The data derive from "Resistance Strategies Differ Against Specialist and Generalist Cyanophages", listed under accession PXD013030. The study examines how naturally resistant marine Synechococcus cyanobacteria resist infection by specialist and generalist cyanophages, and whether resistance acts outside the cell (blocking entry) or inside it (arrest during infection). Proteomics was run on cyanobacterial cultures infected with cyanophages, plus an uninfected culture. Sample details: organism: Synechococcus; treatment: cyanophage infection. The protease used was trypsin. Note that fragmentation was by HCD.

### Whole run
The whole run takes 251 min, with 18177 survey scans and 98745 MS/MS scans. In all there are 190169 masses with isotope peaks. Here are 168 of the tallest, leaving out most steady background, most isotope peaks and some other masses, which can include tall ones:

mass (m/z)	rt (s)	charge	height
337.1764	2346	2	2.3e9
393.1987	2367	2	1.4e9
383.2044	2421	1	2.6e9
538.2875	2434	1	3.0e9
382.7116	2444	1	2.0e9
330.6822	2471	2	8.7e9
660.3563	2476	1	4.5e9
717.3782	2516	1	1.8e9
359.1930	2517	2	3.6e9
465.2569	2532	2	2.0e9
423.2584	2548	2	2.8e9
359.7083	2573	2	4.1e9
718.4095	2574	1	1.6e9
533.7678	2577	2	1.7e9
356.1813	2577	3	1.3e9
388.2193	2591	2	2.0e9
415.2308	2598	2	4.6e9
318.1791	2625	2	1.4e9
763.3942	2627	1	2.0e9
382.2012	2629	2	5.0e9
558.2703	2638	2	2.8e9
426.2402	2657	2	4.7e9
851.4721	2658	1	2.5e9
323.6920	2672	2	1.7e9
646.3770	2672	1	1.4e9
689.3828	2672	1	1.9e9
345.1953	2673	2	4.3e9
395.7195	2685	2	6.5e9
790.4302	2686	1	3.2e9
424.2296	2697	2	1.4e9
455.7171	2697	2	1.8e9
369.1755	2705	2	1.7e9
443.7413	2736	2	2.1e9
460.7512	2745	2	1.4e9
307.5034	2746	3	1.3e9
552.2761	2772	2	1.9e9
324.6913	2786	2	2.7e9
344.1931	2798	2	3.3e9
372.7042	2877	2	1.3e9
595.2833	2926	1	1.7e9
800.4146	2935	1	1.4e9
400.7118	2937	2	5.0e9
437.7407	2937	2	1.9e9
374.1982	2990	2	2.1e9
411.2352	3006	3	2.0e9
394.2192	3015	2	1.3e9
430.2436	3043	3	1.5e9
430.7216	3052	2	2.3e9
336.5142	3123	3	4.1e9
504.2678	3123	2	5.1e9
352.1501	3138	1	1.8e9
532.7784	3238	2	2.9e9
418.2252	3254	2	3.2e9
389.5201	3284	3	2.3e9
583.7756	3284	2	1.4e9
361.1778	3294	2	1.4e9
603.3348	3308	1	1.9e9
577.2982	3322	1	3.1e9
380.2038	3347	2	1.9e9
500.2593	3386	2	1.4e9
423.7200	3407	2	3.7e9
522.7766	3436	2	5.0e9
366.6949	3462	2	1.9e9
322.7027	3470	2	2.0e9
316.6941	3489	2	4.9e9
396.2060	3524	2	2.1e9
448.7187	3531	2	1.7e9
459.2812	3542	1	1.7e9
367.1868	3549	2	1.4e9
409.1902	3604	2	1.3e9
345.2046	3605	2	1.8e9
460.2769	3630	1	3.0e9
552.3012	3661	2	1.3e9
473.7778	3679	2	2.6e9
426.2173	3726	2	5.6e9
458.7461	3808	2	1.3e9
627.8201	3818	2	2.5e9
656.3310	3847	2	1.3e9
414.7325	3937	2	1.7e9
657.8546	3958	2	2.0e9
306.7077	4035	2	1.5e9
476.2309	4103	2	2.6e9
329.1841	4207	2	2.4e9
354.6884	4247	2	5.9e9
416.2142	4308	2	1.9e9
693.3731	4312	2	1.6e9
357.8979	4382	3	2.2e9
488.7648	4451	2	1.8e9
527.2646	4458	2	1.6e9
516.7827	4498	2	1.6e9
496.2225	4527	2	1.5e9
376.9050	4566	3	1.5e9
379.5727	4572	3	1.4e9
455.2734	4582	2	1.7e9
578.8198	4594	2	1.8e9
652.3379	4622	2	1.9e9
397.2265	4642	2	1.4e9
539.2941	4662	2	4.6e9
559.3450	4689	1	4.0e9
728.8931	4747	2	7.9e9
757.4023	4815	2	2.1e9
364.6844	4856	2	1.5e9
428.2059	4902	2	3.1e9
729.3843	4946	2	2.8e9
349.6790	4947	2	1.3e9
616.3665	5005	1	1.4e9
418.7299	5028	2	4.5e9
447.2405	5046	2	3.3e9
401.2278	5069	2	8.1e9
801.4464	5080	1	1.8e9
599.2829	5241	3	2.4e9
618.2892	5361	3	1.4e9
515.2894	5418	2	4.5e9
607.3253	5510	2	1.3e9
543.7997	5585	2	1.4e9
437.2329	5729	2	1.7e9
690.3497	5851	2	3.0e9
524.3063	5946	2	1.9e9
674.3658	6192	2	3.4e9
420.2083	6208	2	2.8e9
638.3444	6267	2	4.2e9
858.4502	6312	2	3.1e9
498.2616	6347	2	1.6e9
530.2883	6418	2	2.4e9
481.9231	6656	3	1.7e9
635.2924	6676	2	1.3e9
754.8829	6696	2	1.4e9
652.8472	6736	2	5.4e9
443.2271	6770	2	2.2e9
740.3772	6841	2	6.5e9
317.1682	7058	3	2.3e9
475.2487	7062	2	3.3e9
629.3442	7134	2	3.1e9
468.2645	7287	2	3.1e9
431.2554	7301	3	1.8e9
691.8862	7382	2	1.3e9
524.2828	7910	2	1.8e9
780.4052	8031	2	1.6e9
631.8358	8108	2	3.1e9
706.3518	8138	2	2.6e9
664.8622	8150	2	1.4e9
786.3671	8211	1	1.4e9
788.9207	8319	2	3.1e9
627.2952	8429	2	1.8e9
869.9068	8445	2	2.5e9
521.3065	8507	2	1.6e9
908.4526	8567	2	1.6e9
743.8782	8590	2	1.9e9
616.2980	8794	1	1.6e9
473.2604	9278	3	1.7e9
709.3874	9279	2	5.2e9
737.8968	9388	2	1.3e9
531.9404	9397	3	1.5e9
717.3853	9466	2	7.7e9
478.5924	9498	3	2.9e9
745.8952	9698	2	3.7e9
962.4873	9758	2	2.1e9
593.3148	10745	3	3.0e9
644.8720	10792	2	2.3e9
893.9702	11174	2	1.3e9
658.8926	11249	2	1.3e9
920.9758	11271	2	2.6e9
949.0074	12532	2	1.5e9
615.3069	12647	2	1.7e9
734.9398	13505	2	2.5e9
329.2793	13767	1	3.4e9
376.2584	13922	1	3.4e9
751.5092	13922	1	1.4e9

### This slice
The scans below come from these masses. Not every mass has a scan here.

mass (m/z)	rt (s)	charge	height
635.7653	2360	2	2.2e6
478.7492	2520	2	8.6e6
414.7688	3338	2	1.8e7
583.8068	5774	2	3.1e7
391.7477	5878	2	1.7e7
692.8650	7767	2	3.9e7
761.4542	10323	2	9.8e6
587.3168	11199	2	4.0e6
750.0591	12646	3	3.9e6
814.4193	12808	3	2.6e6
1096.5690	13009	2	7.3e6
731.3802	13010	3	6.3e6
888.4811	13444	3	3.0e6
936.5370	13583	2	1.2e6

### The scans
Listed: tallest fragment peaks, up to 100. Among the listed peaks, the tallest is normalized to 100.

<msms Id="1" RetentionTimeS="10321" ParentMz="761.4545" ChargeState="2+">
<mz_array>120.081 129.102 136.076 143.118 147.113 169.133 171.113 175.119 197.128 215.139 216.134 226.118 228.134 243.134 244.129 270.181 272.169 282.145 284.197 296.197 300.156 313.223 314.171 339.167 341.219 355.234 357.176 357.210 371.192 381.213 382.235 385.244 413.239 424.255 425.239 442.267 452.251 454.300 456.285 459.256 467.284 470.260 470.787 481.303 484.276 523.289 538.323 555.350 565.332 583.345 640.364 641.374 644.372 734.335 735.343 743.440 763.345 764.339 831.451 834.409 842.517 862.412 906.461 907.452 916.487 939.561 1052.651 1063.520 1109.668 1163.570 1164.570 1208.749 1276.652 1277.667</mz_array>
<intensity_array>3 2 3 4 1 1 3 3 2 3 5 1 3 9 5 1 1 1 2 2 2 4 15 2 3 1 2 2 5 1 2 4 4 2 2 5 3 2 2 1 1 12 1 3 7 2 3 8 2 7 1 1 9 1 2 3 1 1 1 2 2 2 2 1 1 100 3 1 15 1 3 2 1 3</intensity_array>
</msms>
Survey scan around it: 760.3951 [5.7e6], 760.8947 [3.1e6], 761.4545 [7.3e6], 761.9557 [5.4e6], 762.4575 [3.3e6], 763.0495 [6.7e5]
Annotated peaks: 175.119 y1 +R; 644.372 y6; 743.440 y7 +V; 939.561 y9 +PV; 1052.651 y10 +I; 1109.668 y11 +G; 243.134 b2 +LE; 314.171 b3 +A; 413.239 b4 +V; 470.260 b5 +G; 583.345 b6 +I; 452.251 b5-H2O; 565.332 b6-H2O; 215.139 a2; 385.244 a4; 442.267 a5; 555.350 a6; 143.118 int. AV-CO; 169.133 int. PV-CO; 171.113 int. AV; 197.128 int. PV; 228.134 int. AVG; 270.181 int. VGI; 282.145 int. EAV-H2O; 296.197 int. PVV; 300.156 int. EAV; 341.219 int. AVGI; 357.176 int. EAVG
Call: LEAVGIPVVPITTGR, 0.99

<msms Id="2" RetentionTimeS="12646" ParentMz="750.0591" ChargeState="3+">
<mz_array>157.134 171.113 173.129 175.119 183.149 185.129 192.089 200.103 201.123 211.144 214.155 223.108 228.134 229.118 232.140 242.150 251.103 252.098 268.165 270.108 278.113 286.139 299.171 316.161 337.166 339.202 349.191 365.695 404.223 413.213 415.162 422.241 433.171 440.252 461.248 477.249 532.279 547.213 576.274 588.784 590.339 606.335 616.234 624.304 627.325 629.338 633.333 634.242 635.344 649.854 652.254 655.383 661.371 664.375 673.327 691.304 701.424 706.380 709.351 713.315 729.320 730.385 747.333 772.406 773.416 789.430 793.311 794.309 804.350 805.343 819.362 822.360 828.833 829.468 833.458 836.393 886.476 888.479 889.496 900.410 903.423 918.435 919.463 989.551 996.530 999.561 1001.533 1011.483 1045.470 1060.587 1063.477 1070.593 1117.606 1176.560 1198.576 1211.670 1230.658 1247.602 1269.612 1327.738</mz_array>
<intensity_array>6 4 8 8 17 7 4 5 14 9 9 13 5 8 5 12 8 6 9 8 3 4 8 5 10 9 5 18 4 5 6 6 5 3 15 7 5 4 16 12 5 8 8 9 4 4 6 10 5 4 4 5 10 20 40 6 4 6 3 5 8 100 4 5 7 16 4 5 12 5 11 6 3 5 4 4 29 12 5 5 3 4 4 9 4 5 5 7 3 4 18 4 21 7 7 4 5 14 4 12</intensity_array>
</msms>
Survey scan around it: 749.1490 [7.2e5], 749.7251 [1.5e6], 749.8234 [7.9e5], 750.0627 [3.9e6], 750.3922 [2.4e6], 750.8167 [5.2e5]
Annotated peaks: 349.191 y3 +AMK; 477.249 y4 +Q; 590.339 y5 +I; 661.371 y6 +A; 789.430 y7 +Q; 989.551 y9 +TV; 1060.587 y10 +A; 1117.606 y11 +G; 1327.738 y13 +PI; 664.375 y13 2+; 652.254 b5; 822.360 b7 +LG; 772.406 y7-NH3; 270.108 b2-H2O; 433.171 b3-H2O; 547.213 b4-H2O; 634.242 b5-H2O; 747.333 b6-H2O; 804.350 b7-H2O; 805.343 b7-NH3; 903.423 b8-H2O; 242.150 int. IGA; 268.165 int. PIG; 299.171 int. VQA; 339.202 int. PIGA; 440.252 int. PIGAT
Call: [Carbamidomethyl]-ETYNSLGVPIGATVQAIQAMK, 0.60; alternatively E[Carbamidomethyl]TYNSLGVPIGATVQAIQAMK, 0.10; alternatively anything else, 0.30
Localization is not certain.

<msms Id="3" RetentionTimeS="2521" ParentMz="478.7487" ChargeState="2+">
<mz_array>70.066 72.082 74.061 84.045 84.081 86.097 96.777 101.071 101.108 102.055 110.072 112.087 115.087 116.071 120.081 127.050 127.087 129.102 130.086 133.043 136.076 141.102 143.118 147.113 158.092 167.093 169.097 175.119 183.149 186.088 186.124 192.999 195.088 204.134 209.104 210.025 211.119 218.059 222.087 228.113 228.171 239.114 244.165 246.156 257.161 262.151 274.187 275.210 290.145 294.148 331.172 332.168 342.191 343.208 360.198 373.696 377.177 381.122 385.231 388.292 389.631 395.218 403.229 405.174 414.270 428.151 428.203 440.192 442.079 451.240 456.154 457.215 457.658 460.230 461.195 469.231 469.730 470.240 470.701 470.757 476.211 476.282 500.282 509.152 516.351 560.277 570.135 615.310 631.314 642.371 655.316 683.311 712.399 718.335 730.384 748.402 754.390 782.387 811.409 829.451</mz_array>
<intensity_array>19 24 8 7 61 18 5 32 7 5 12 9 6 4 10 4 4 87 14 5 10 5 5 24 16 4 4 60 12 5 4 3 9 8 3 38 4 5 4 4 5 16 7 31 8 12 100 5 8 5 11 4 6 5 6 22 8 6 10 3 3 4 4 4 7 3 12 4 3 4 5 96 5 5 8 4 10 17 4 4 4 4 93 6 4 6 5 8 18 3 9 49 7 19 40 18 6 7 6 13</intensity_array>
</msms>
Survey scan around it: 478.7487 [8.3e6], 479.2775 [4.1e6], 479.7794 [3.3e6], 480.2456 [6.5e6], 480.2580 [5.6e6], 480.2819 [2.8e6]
Annotated peaks: 175.119 y1 +R; 274.187 y2 +V; 403.229 y3 +E; 500.282 y4 +P; 615.310 y5 +D; 186.088 b2 +[Carbamidomethyl]-AG; 342.191 b3 +R; 457.215 b4 +D; 683.311 b6 +PE; 257.161 y2-NH3; 754.390 y6-NH3; 811.409 y7-NH3; 440.192 b4-NH3; 101.071 a1; 158.092 a2; 655.316 a6; 470.240 p-NH3 2+; 70.066 imm. P; 72.082 imm. V; 84.045 imm. E-H2O; 102.055 imm. E; 112.087 imm. R-NH3
Call: [Carbamidomethyl]-AGRDPEVR, 0.75; alternatively anything else, 0.25

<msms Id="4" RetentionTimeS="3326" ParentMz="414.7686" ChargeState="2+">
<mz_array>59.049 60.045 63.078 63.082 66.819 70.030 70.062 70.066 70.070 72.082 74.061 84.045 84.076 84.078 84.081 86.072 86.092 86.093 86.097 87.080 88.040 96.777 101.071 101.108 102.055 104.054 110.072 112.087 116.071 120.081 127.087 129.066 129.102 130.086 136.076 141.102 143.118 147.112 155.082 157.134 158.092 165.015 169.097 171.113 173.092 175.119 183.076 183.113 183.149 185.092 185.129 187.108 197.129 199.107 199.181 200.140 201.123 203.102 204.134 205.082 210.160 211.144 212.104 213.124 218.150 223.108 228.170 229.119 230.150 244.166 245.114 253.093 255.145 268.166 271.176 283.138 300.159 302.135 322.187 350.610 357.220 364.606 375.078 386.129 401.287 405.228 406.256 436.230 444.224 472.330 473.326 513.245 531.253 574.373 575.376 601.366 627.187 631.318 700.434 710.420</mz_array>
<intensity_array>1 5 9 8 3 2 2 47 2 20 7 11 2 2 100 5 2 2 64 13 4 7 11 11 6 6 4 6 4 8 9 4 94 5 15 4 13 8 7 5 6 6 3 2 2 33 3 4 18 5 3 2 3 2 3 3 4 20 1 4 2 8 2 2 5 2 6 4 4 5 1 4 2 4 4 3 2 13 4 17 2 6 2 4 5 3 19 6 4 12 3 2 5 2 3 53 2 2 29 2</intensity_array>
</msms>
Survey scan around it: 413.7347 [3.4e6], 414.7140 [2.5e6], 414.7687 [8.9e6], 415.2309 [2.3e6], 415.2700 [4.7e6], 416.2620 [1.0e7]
Annotated peaks: 175.119 y1 +R; 401.287 y3 +II; 472.330 y4 +A; 601.366 y5 +E; 700.434 y6 +V; 228.170 b2 +KV; 158.092 y1-NH3; 210.160 b2-H2O; 211.144 b2-NH3; 101.108 a1; 406.256 p-NH3 2+; 72.082 imm. V; 84.045 imm. E-H2O; 84.081 imm. K-NH3; 86.097 imm. L/I; 102.055 imm. E; 112.087 imm. R-NH3
Call: KVEAIIR, 0.99

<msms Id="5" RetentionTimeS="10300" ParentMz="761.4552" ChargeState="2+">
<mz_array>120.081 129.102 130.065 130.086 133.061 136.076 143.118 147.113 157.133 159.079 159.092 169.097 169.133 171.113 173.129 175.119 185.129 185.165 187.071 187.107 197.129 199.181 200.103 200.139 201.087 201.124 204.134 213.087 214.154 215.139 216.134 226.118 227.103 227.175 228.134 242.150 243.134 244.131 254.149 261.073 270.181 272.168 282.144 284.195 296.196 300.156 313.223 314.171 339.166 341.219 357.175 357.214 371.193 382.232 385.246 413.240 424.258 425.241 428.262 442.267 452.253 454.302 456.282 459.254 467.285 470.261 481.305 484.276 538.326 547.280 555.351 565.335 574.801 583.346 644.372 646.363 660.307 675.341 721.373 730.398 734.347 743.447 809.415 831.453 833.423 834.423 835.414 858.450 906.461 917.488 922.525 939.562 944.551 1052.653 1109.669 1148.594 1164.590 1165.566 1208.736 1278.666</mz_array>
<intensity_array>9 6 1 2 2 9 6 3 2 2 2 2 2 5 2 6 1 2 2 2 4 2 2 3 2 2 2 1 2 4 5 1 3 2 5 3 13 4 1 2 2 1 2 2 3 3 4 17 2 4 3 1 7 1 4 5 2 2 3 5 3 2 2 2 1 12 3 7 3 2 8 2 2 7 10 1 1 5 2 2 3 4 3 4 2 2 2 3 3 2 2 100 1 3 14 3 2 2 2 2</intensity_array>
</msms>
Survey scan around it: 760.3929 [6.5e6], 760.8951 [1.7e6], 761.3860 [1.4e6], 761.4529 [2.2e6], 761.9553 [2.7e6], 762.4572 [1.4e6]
The same precursor as scan 1 and at about the same time. Shared peaks include that scan's b5, b6, y1, y6, y7, y9, y10 and y11.
Annotated peaks: 175.119 y1 +R; 644.372 y6; 743.447 y7 +V; 939.562 y9 +PV; 1052.653 y10 +I; 1109.669 y11 +G; 1208.736 y12 +V; 243.134 b2 +LE; 314.171 b3 +A; 413.240 b4 +V; 470.261 b5 +G; 583.346 b6 +I; 452.253 b5-H2O; 565.335 b6-H2O; 215.139 a2; 385.246 a4; 442.267 a5; 555.351 a6; 143.118 int. AV-CO; 169.133 int. PV-CO; 171.113 int. AV; 197.129 int. PV; 201.087 int. EA; 228.134 int. AVG; 270.181 int. VGI; 282.144 int. EAV-H2O; 296.196 int. PVV; 300.156 int. EAV; 341.219 int. AVGI; 357.175 int. EAVG
Call: LEAVGIPVVPITTGR, 0.99

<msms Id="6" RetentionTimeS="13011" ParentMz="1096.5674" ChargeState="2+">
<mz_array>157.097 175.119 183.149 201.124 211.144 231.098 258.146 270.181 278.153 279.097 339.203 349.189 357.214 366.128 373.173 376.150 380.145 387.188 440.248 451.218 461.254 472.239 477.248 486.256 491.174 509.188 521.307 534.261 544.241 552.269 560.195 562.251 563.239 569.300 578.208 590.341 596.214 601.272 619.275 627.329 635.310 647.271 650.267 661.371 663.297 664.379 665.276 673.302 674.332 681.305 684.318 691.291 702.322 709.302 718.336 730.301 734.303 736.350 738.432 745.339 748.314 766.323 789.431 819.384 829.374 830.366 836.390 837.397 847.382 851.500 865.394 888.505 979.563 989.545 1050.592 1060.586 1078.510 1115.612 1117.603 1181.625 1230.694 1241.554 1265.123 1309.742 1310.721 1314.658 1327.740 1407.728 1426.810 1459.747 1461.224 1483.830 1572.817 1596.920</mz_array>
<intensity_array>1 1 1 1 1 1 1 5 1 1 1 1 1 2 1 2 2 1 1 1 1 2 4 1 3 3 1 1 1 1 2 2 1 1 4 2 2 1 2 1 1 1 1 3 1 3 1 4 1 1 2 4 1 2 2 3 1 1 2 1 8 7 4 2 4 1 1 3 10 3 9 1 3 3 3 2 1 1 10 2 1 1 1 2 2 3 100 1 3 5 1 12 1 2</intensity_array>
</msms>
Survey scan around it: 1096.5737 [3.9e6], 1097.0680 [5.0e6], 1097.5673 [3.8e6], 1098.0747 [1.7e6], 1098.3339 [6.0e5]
Annotated peaks: 278.153 y2 +MK; 349.189 y3 +A; 477.248 y4 +Q; 590.341 y5 +I; 661.371 y6 +A; 789.431 y7 +Q; 888.505 y8 +V; 989.545 y9 +T; 1060.586 y10 +A; 1117.603 y11 +G; 1230.694 y12 +I; 1327.740 y13 +P; 664.379 y13 2+; 1426.810 y14 +V; 1483.830 y15 +G; 1596.920 y16 +L; 231.098 b2 +ET; 509.188 b4 +YN[Deamidated]; 596.214 b5 +S; 709.302 b6 +L; 766.323 b7 +G; 865.394 b8 +V; 1309.742 y13-H2O; 1310.721 y13-NH3; 376.150 b3-H2O; 491.174 b4-H2O; 578.208 b5-H2O; 691.291 b6-H2O; 748.314 b7-H2O; 847.382 b8-H2O; 681.305 a6; 837.397 a8; 157.097 int. GV; 183.149 int. PI-CO; 201.124 int. SL; 211.144 int. PI; 258.146 int. SLG; 270.181 int. LGV; 279.097 int. YN[Deamidated]; 339.203 int. PIGA; 357.214 int. SLGV; 366.128 int. YN[Deamidated]S; 373.173 int. N[Deamidated]SLG; 380.145 int. TYN[Deamidated]; 440.248 int. PIGAT
Call: ETYN[Deamidated]SLGVPIGATVQAIQAMK, 0.99

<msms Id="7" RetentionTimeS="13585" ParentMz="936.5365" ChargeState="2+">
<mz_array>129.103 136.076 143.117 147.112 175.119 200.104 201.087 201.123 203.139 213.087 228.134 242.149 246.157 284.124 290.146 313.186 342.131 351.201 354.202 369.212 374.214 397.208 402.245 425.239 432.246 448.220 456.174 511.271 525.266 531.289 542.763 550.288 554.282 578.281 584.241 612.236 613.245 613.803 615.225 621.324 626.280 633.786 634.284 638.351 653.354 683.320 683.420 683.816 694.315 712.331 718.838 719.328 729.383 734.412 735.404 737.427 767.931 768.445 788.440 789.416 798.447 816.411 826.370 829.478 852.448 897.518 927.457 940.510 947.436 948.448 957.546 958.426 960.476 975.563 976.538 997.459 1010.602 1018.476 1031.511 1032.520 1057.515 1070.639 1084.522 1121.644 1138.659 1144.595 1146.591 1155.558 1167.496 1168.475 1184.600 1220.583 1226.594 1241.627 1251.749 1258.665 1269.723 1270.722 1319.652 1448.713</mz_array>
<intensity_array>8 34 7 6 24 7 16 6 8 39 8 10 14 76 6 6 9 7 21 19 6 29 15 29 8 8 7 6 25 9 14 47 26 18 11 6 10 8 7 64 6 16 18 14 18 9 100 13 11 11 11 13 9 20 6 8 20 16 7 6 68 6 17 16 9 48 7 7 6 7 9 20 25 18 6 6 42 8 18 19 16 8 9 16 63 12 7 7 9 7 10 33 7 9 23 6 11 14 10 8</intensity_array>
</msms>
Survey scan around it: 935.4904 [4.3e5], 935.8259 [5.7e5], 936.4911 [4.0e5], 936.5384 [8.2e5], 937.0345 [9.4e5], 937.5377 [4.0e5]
Annotated peaks: 175.119 y1 +R; 246.157 y2 +A; 402.245 y4 +GV; 683.420 y7 +PAL; 798.447 y8 +D; 897.518 y9 +V; 1010.602 y10 +L; 1138.659 y11 +Q; 1251.749 y12 +I; 767.931 y15 2+ +PDA; 550.288 b5; 621.324 b6 +A; 734.412 b7 +I; 975.563 b9 +QL; 1121.644 y11-NH3; 957.546 b9-H2O; 228.134 int. GVA; 242.149 int. ALG; 284.124 int. PDA; 313.186 int. AIQ; 397.208 int. LPDA; 425.239 int. LVDP; 525.266 int. PDAIQ; 638.351 int. PDAIQL
Call: [Gln->pyro-Glu]-QLLPDAIQLVDPALGVAR, 0.99

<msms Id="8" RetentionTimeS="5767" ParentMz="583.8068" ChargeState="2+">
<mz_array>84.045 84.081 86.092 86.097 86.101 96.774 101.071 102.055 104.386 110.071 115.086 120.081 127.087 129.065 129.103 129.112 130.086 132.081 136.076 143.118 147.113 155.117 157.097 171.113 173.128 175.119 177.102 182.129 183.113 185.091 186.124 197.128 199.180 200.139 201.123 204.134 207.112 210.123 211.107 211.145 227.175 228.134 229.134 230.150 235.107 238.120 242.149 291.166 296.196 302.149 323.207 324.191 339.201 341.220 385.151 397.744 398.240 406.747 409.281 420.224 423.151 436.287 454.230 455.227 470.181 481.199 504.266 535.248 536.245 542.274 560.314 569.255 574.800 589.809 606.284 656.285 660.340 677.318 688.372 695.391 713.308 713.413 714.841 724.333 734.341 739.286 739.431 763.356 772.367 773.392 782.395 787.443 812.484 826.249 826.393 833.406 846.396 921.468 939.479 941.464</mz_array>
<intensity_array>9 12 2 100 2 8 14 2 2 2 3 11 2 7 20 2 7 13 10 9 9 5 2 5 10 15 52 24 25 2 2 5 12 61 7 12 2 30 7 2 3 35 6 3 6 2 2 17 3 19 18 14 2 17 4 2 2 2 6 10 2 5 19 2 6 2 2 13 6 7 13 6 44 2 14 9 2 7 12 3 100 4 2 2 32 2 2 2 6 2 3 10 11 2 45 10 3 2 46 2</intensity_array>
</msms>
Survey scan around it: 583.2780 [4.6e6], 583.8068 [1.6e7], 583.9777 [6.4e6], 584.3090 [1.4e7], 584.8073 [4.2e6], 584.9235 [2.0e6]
Annotated peaks: 147.113 y1 +K; 204.134 y2 +G; 291.166 y3 +S; 454.230 y4 +Y; 569.255 y5 +D; 656.285 y6 +S; 713.308 y7 +G; 826.393 y8 +I; 939.479 y9 +L; 228.134 b2 +QV; 341.220 b3 +L; 129.103 y1-H2O; 130.086 y1-NH3; 186.124 y2-H2O; 921.468 y9-H2O; 210.123 b2-H2O; 211.107 b2-NH3; 323.207 b3-H2O; 324.191 b3-NH3; 436.287 b4-H2O; 101.071 a1; 200.139 a2; 574.800 p-H2O 2+; 143.118 int. IG-CO; 171.113 int. IG; 199.180 int. LI-CO; 227.175 int. LI; 423.151 int. GSDY; 84.045 imm. Q-NH3; 84.081 imm. K-NH3; 86.097 imm. L/I; 136.076 imm. Y
Call: QVLIGSDYSGK, 0.99

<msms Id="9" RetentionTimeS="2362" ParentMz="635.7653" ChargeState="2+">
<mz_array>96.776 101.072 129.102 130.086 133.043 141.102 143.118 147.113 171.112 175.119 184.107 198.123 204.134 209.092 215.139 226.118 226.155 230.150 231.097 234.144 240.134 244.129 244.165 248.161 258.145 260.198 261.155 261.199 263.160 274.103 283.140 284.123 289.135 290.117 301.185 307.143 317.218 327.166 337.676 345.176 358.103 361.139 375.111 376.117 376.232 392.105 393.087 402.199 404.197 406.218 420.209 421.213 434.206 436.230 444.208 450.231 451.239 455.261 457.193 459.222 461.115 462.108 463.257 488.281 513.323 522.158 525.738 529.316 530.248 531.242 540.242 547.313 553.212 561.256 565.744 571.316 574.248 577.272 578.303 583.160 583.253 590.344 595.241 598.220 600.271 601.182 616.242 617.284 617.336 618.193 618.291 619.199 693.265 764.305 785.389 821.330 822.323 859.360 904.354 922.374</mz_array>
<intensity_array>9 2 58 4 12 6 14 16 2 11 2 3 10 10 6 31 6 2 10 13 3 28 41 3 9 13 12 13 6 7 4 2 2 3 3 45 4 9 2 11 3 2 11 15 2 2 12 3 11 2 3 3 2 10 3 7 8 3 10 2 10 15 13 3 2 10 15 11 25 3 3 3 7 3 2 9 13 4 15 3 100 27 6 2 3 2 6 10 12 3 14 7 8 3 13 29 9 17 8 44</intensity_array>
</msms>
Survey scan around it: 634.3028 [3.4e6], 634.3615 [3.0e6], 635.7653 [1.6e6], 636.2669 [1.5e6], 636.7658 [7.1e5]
Annotated peaks: none
Call: no confident match

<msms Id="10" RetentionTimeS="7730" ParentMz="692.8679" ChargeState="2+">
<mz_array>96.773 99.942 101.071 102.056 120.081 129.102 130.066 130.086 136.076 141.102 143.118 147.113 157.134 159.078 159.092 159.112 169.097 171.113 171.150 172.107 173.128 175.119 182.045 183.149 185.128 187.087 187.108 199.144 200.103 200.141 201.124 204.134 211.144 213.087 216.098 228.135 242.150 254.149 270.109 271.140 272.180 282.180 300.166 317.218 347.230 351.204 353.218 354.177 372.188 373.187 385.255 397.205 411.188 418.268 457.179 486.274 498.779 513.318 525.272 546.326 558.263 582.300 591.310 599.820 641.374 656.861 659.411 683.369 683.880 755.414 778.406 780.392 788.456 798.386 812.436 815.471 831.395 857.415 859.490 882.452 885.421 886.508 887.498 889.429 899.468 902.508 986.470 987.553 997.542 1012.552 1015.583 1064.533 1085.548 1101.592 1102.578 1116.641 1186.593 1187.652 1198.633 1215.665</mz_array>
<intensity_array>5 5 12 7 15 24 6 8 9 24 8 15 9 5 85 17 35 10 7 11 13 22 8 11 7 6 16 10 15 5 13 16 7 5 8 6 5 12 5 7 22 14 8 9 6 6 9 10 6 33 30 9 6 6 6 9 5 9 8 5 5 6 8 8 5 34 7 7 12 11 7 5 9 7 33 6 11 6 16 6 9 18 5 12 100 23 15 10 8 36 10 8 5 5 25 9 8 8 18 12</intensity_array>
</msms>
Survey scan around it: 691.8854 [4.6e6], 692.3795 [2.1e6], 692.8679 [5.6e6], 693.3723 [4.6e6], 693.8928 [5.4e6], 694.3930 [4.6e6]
Annotated peaks: 175.119 y1 +R; 385.255 y3 +PL; 513.318 y4 +Q; 641.374 y5 +Q; 755.414 y6 +N; 812.436 y7 +G; 899.468 y8 +S; 1012.552 y9 +L; 1198.633 y10 +W; 599.820 y10 2+; 187.108 b2 +SV; 373.187 b3 +W; 486.274 b4 +L; 591.310 y10-NH3 2+; 169.097 b2-H2O; 159.112 a2; 354.177 int. QQP; 372.188 int. LSGN; 101.071 imm. Q; 159.092 imm. W
Call: SVWLSGNQQPLR, 0.99

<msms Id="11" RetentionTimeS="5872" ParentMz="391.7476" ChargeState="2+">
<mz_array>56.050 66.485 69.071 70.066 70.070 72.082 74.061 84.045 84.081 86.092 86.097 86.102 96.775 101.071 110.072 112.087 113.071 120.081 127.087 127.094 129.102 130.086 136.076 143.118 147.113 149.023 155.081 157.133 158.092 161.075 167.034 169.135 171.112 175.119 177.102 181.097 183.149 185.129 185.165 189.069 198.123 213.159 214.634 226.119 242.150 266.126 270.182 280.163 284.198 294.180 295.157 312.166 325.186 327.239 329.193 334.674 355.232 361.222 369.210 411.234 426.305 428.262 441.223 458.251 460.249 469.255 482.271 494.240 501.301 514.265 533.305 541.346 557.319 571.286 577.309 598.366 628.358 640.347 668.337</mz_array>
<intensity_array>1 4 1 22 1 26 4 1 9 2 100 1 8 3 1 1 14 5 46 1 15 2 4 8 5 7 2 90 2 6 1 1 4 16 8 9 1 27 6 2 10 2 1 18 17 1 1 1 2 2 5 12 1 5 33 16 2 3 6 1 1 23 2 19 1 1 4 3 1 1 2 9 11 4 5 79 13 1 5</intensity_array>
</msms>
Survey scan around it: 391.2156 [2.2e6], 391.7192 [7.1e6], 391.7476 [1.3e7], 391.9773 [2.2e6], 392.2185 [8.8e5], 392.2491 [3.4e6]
Annotated peaks: 175.119 y1 +R; 329.193 y3 +PG; 428.262 y4 +V; 214.634 y4 2+; 541.346 y5 +L; 598.366 y6 +G; 185.129 b2 +AL; 242.150 b3 +G; 355.232 b4 +L; 158.092 y1-NH3; 312.166 y3-NH3; 411.234 y4-NH3; 157.133 a2; 327.239 a4; 127.087 int. PG-CO; 143.118 int. LG-CO; 155.081 int. PG; 171.112 int. LG; 185.165 int. LV-CO; 213.159 int. LV; 270.182 int. GLV; 284.198 int. LGL; 70.066 imm. P; 72.082 imm. V; 86.097 imm. L/I; 112.087 imm. R-NH3
Call: ALGLVPGR, 0.98

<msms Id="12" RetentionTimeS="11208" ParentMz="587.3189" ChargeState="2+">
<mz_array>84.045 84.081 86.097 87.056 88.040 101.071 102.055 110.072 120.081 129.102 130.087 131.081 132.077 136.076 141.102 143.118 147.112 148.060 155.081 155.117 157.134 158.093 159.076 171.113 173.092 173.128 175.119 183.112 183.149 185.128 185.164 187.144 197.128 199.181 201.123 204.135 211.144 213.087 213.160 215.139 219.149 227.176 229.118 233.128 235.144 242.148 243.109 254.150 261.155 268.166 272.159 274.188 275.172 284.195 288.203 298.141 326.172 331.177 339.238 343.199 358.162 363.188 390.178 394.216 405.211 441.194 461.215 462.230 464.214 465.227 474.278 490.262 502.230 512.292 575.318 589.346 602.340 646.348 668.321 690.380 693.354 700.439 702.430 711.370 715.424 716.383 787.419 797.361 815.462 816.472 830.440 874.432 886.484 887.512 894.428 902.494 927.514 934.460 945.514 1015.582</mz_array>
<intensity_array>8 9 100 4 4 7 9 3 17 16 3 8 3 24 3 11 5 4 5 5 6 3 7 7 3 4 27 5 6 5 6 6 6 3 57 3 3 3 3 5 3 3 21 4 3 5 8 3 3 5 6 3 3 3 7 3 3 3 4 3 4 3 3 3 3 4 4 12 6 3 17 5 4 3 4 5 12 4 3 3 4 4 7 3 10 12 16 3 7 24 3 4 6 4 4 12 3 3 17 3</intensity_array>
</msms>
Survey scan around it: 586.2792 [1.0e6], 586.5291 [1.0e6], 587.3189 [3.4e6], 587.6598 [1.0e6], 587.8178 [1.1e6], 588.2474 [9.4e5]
Annotated peaks: 175.119 y1 +R; 288.203 y2 +L; 474.278 y3 +W; 602.340 y4 +Q; 715.424 y5 +L; 816.472 y6 +T; 945.514 y7 +E; 229.118 b2 +DL; 358.162 b3 +E; 158.093 y1-NH3; 441.194 b4-H2O; 88.040 a1; 201.123 a2; 187.144 int. TL-CO; 197.128 int. TL-H2O; 215.139 int. TL; 242.148 int. LQ; 343.199 int. TLQ; 84.045 imm. E-H2O; 86.097 imm. L/I; 101.071 imm. Q; 102.055 imm. E
Call: DLETLQWLR, 0.99

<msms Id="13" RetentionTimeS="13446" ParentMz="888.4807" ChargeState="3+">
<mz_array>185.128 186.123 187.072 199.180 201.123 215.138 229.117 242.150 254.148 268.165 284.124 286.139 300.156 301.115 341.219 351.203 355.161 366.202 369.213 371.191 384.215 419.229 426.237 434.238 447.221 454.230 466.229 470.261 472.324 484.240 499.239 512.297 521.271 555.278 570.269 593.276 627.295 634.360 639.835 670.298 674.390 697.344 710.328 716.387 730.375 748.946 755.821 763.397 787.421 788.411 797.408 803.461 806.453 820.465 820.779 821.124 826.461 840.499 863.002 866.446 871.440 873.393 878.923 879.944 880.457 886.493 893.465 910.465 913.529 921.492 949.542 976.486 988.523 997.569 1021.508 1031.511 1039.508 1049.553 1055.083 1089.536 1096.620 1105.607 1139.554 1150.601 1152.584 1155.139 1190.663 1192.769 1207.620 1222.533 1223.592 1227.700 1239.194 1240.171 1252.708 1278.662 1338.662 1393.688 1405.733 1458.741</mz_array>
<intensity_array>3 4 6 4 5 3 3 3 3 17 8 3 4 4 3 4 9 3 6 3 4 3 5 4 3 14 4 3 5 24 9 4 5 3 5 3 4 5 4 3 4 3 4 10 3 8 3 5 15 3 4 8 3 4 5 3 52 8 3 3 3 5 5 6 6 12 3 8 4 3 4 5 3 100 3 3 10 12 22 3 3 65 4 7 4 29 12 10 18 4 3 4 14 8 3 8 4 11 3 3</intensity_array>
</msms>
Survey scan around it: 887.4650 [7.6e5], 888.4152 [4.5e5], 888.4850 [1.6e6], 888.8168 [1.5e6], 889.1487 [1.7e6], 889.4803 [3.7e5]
Annotated peaks: 472.324 y4; 674.390 y6 +SD; 1227.700 y11; 748.946 y13 2+ +RL; 806.453 y14 2+ +D; 863.002 y15 2+ +L; 913.529 y16 2+ +T; 997.569 y18 2+ +PA; 1055.083 y19 2+ +D; 1105.607 y20 2+ +T; 1155.139 y21 2+ +V; 1190.663 y22 2+ +A; 1239.194 y23 2+ +P; 826.461 y23 3+; 187.072 b2 +GE; 284.124 b3 +P; 355.161 b4 +A; 454.230 b5 +V; 555.278 b6 +T; 670.298 b7 +D; 426.237 a5; 268.165 int. PAV; 369.213 int. PAVT; 484.240 int. PAVTD
Call: GEPAVTDPATLDRLPTLLESDLLAR, 0.99

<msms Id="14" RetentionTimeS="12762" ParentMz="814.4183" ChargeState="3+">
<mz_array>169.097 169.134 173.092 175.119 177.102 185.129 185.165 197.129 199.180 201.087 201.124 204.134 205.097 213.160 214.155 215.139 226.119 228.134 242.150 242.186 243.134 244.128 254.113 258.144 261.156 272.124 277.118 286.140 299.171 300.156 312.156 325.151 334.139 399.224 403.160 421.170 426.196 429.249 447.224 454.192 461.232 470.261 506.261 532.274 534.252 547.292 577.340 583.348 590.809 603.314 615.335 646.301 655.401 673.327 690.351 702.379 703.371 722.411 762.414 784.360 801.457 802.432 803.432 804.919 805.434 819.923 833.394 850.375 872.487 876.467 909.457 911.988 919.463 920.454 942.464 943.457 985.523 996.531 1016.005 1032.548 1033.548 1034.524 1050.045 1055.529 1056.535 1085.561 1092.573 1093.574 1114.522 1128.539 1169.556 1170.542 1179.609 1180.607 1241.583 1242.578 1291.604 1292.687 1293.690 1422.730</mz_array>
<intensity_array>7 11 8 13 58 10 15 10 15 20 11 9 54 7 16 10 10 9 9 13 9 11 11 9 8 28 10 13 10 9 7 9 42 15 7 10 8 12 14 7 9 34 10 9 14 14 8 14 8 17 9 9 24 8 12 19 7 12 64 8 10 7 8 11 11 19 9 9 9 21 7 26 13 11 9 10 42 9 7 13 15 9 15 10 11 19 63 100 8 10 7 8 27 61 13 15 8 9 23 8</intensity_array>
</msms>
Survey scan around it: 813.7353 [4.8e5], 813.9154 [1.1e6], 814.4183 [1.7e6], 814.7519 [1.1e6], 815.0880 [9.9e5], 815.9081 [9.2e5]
Annotated peaks: 175.119 y1 +R; 655.401 y5; 1085.561 y9; 762.414 y13 2+; 819.923 y14 2+ +D; 876.467 y15 2+ +L; 911.988 y16 2+ +A; 985.523 y17 2+ +F; 1050.045 y18 2+ +E; 201.087 b2 +EA; 272.124 b3 +A; 254.113 b3-H2O; 325.151 b4-H2O; 454.192 b5-H2O; 173.092 a2; 244.128 a3; 300.156 int. ALD; 447.224 int. FALD
Call: EAAAEFALDPLLDDLSN[Deamidated]NRPLR, 0.80; alternatively EAAAEFALDPLLDDLSNN[Deamidated]RPLR, 0.05; alternatively anything else, 0.15
Localization is not certain.

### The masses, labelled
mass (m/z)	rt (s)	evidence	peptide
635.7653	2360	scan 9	not assigned
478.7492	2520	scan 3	[Carbamidomethyl]-AGRDPEVR (uncertain)
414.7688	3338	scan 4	KVEAIIR
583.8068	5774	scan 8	QVLIGSDYSGK
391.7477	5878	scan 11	ALGLVPGR
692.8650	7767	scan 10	SVWLSGNQQPLR
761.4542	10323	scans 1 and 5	LEAVGIPVVPITTGR
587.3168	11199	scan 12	DLETLQWLR
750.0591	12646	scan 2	[Carbamidomethyl]-ETYNSLGVPIGATVQAIQAMK (uncertain)
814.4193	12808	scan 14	EAAAEFALDPLLDDLSN[Deamidated]NRPLR (site uncertain)
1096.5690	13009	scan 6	ETYN[Deamidated]SLGVPIGATVQAIQAMK
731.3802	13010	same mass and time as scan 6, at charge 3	ETYN[Deamidated]SLGVPIGATVQAIQAMK
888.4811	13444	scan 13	GEPAVTDPATLDRLPTLLESDLLAR
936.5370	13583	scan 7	[Gln->pyro-Glu]-QLLPDAIQLVDPALGVAR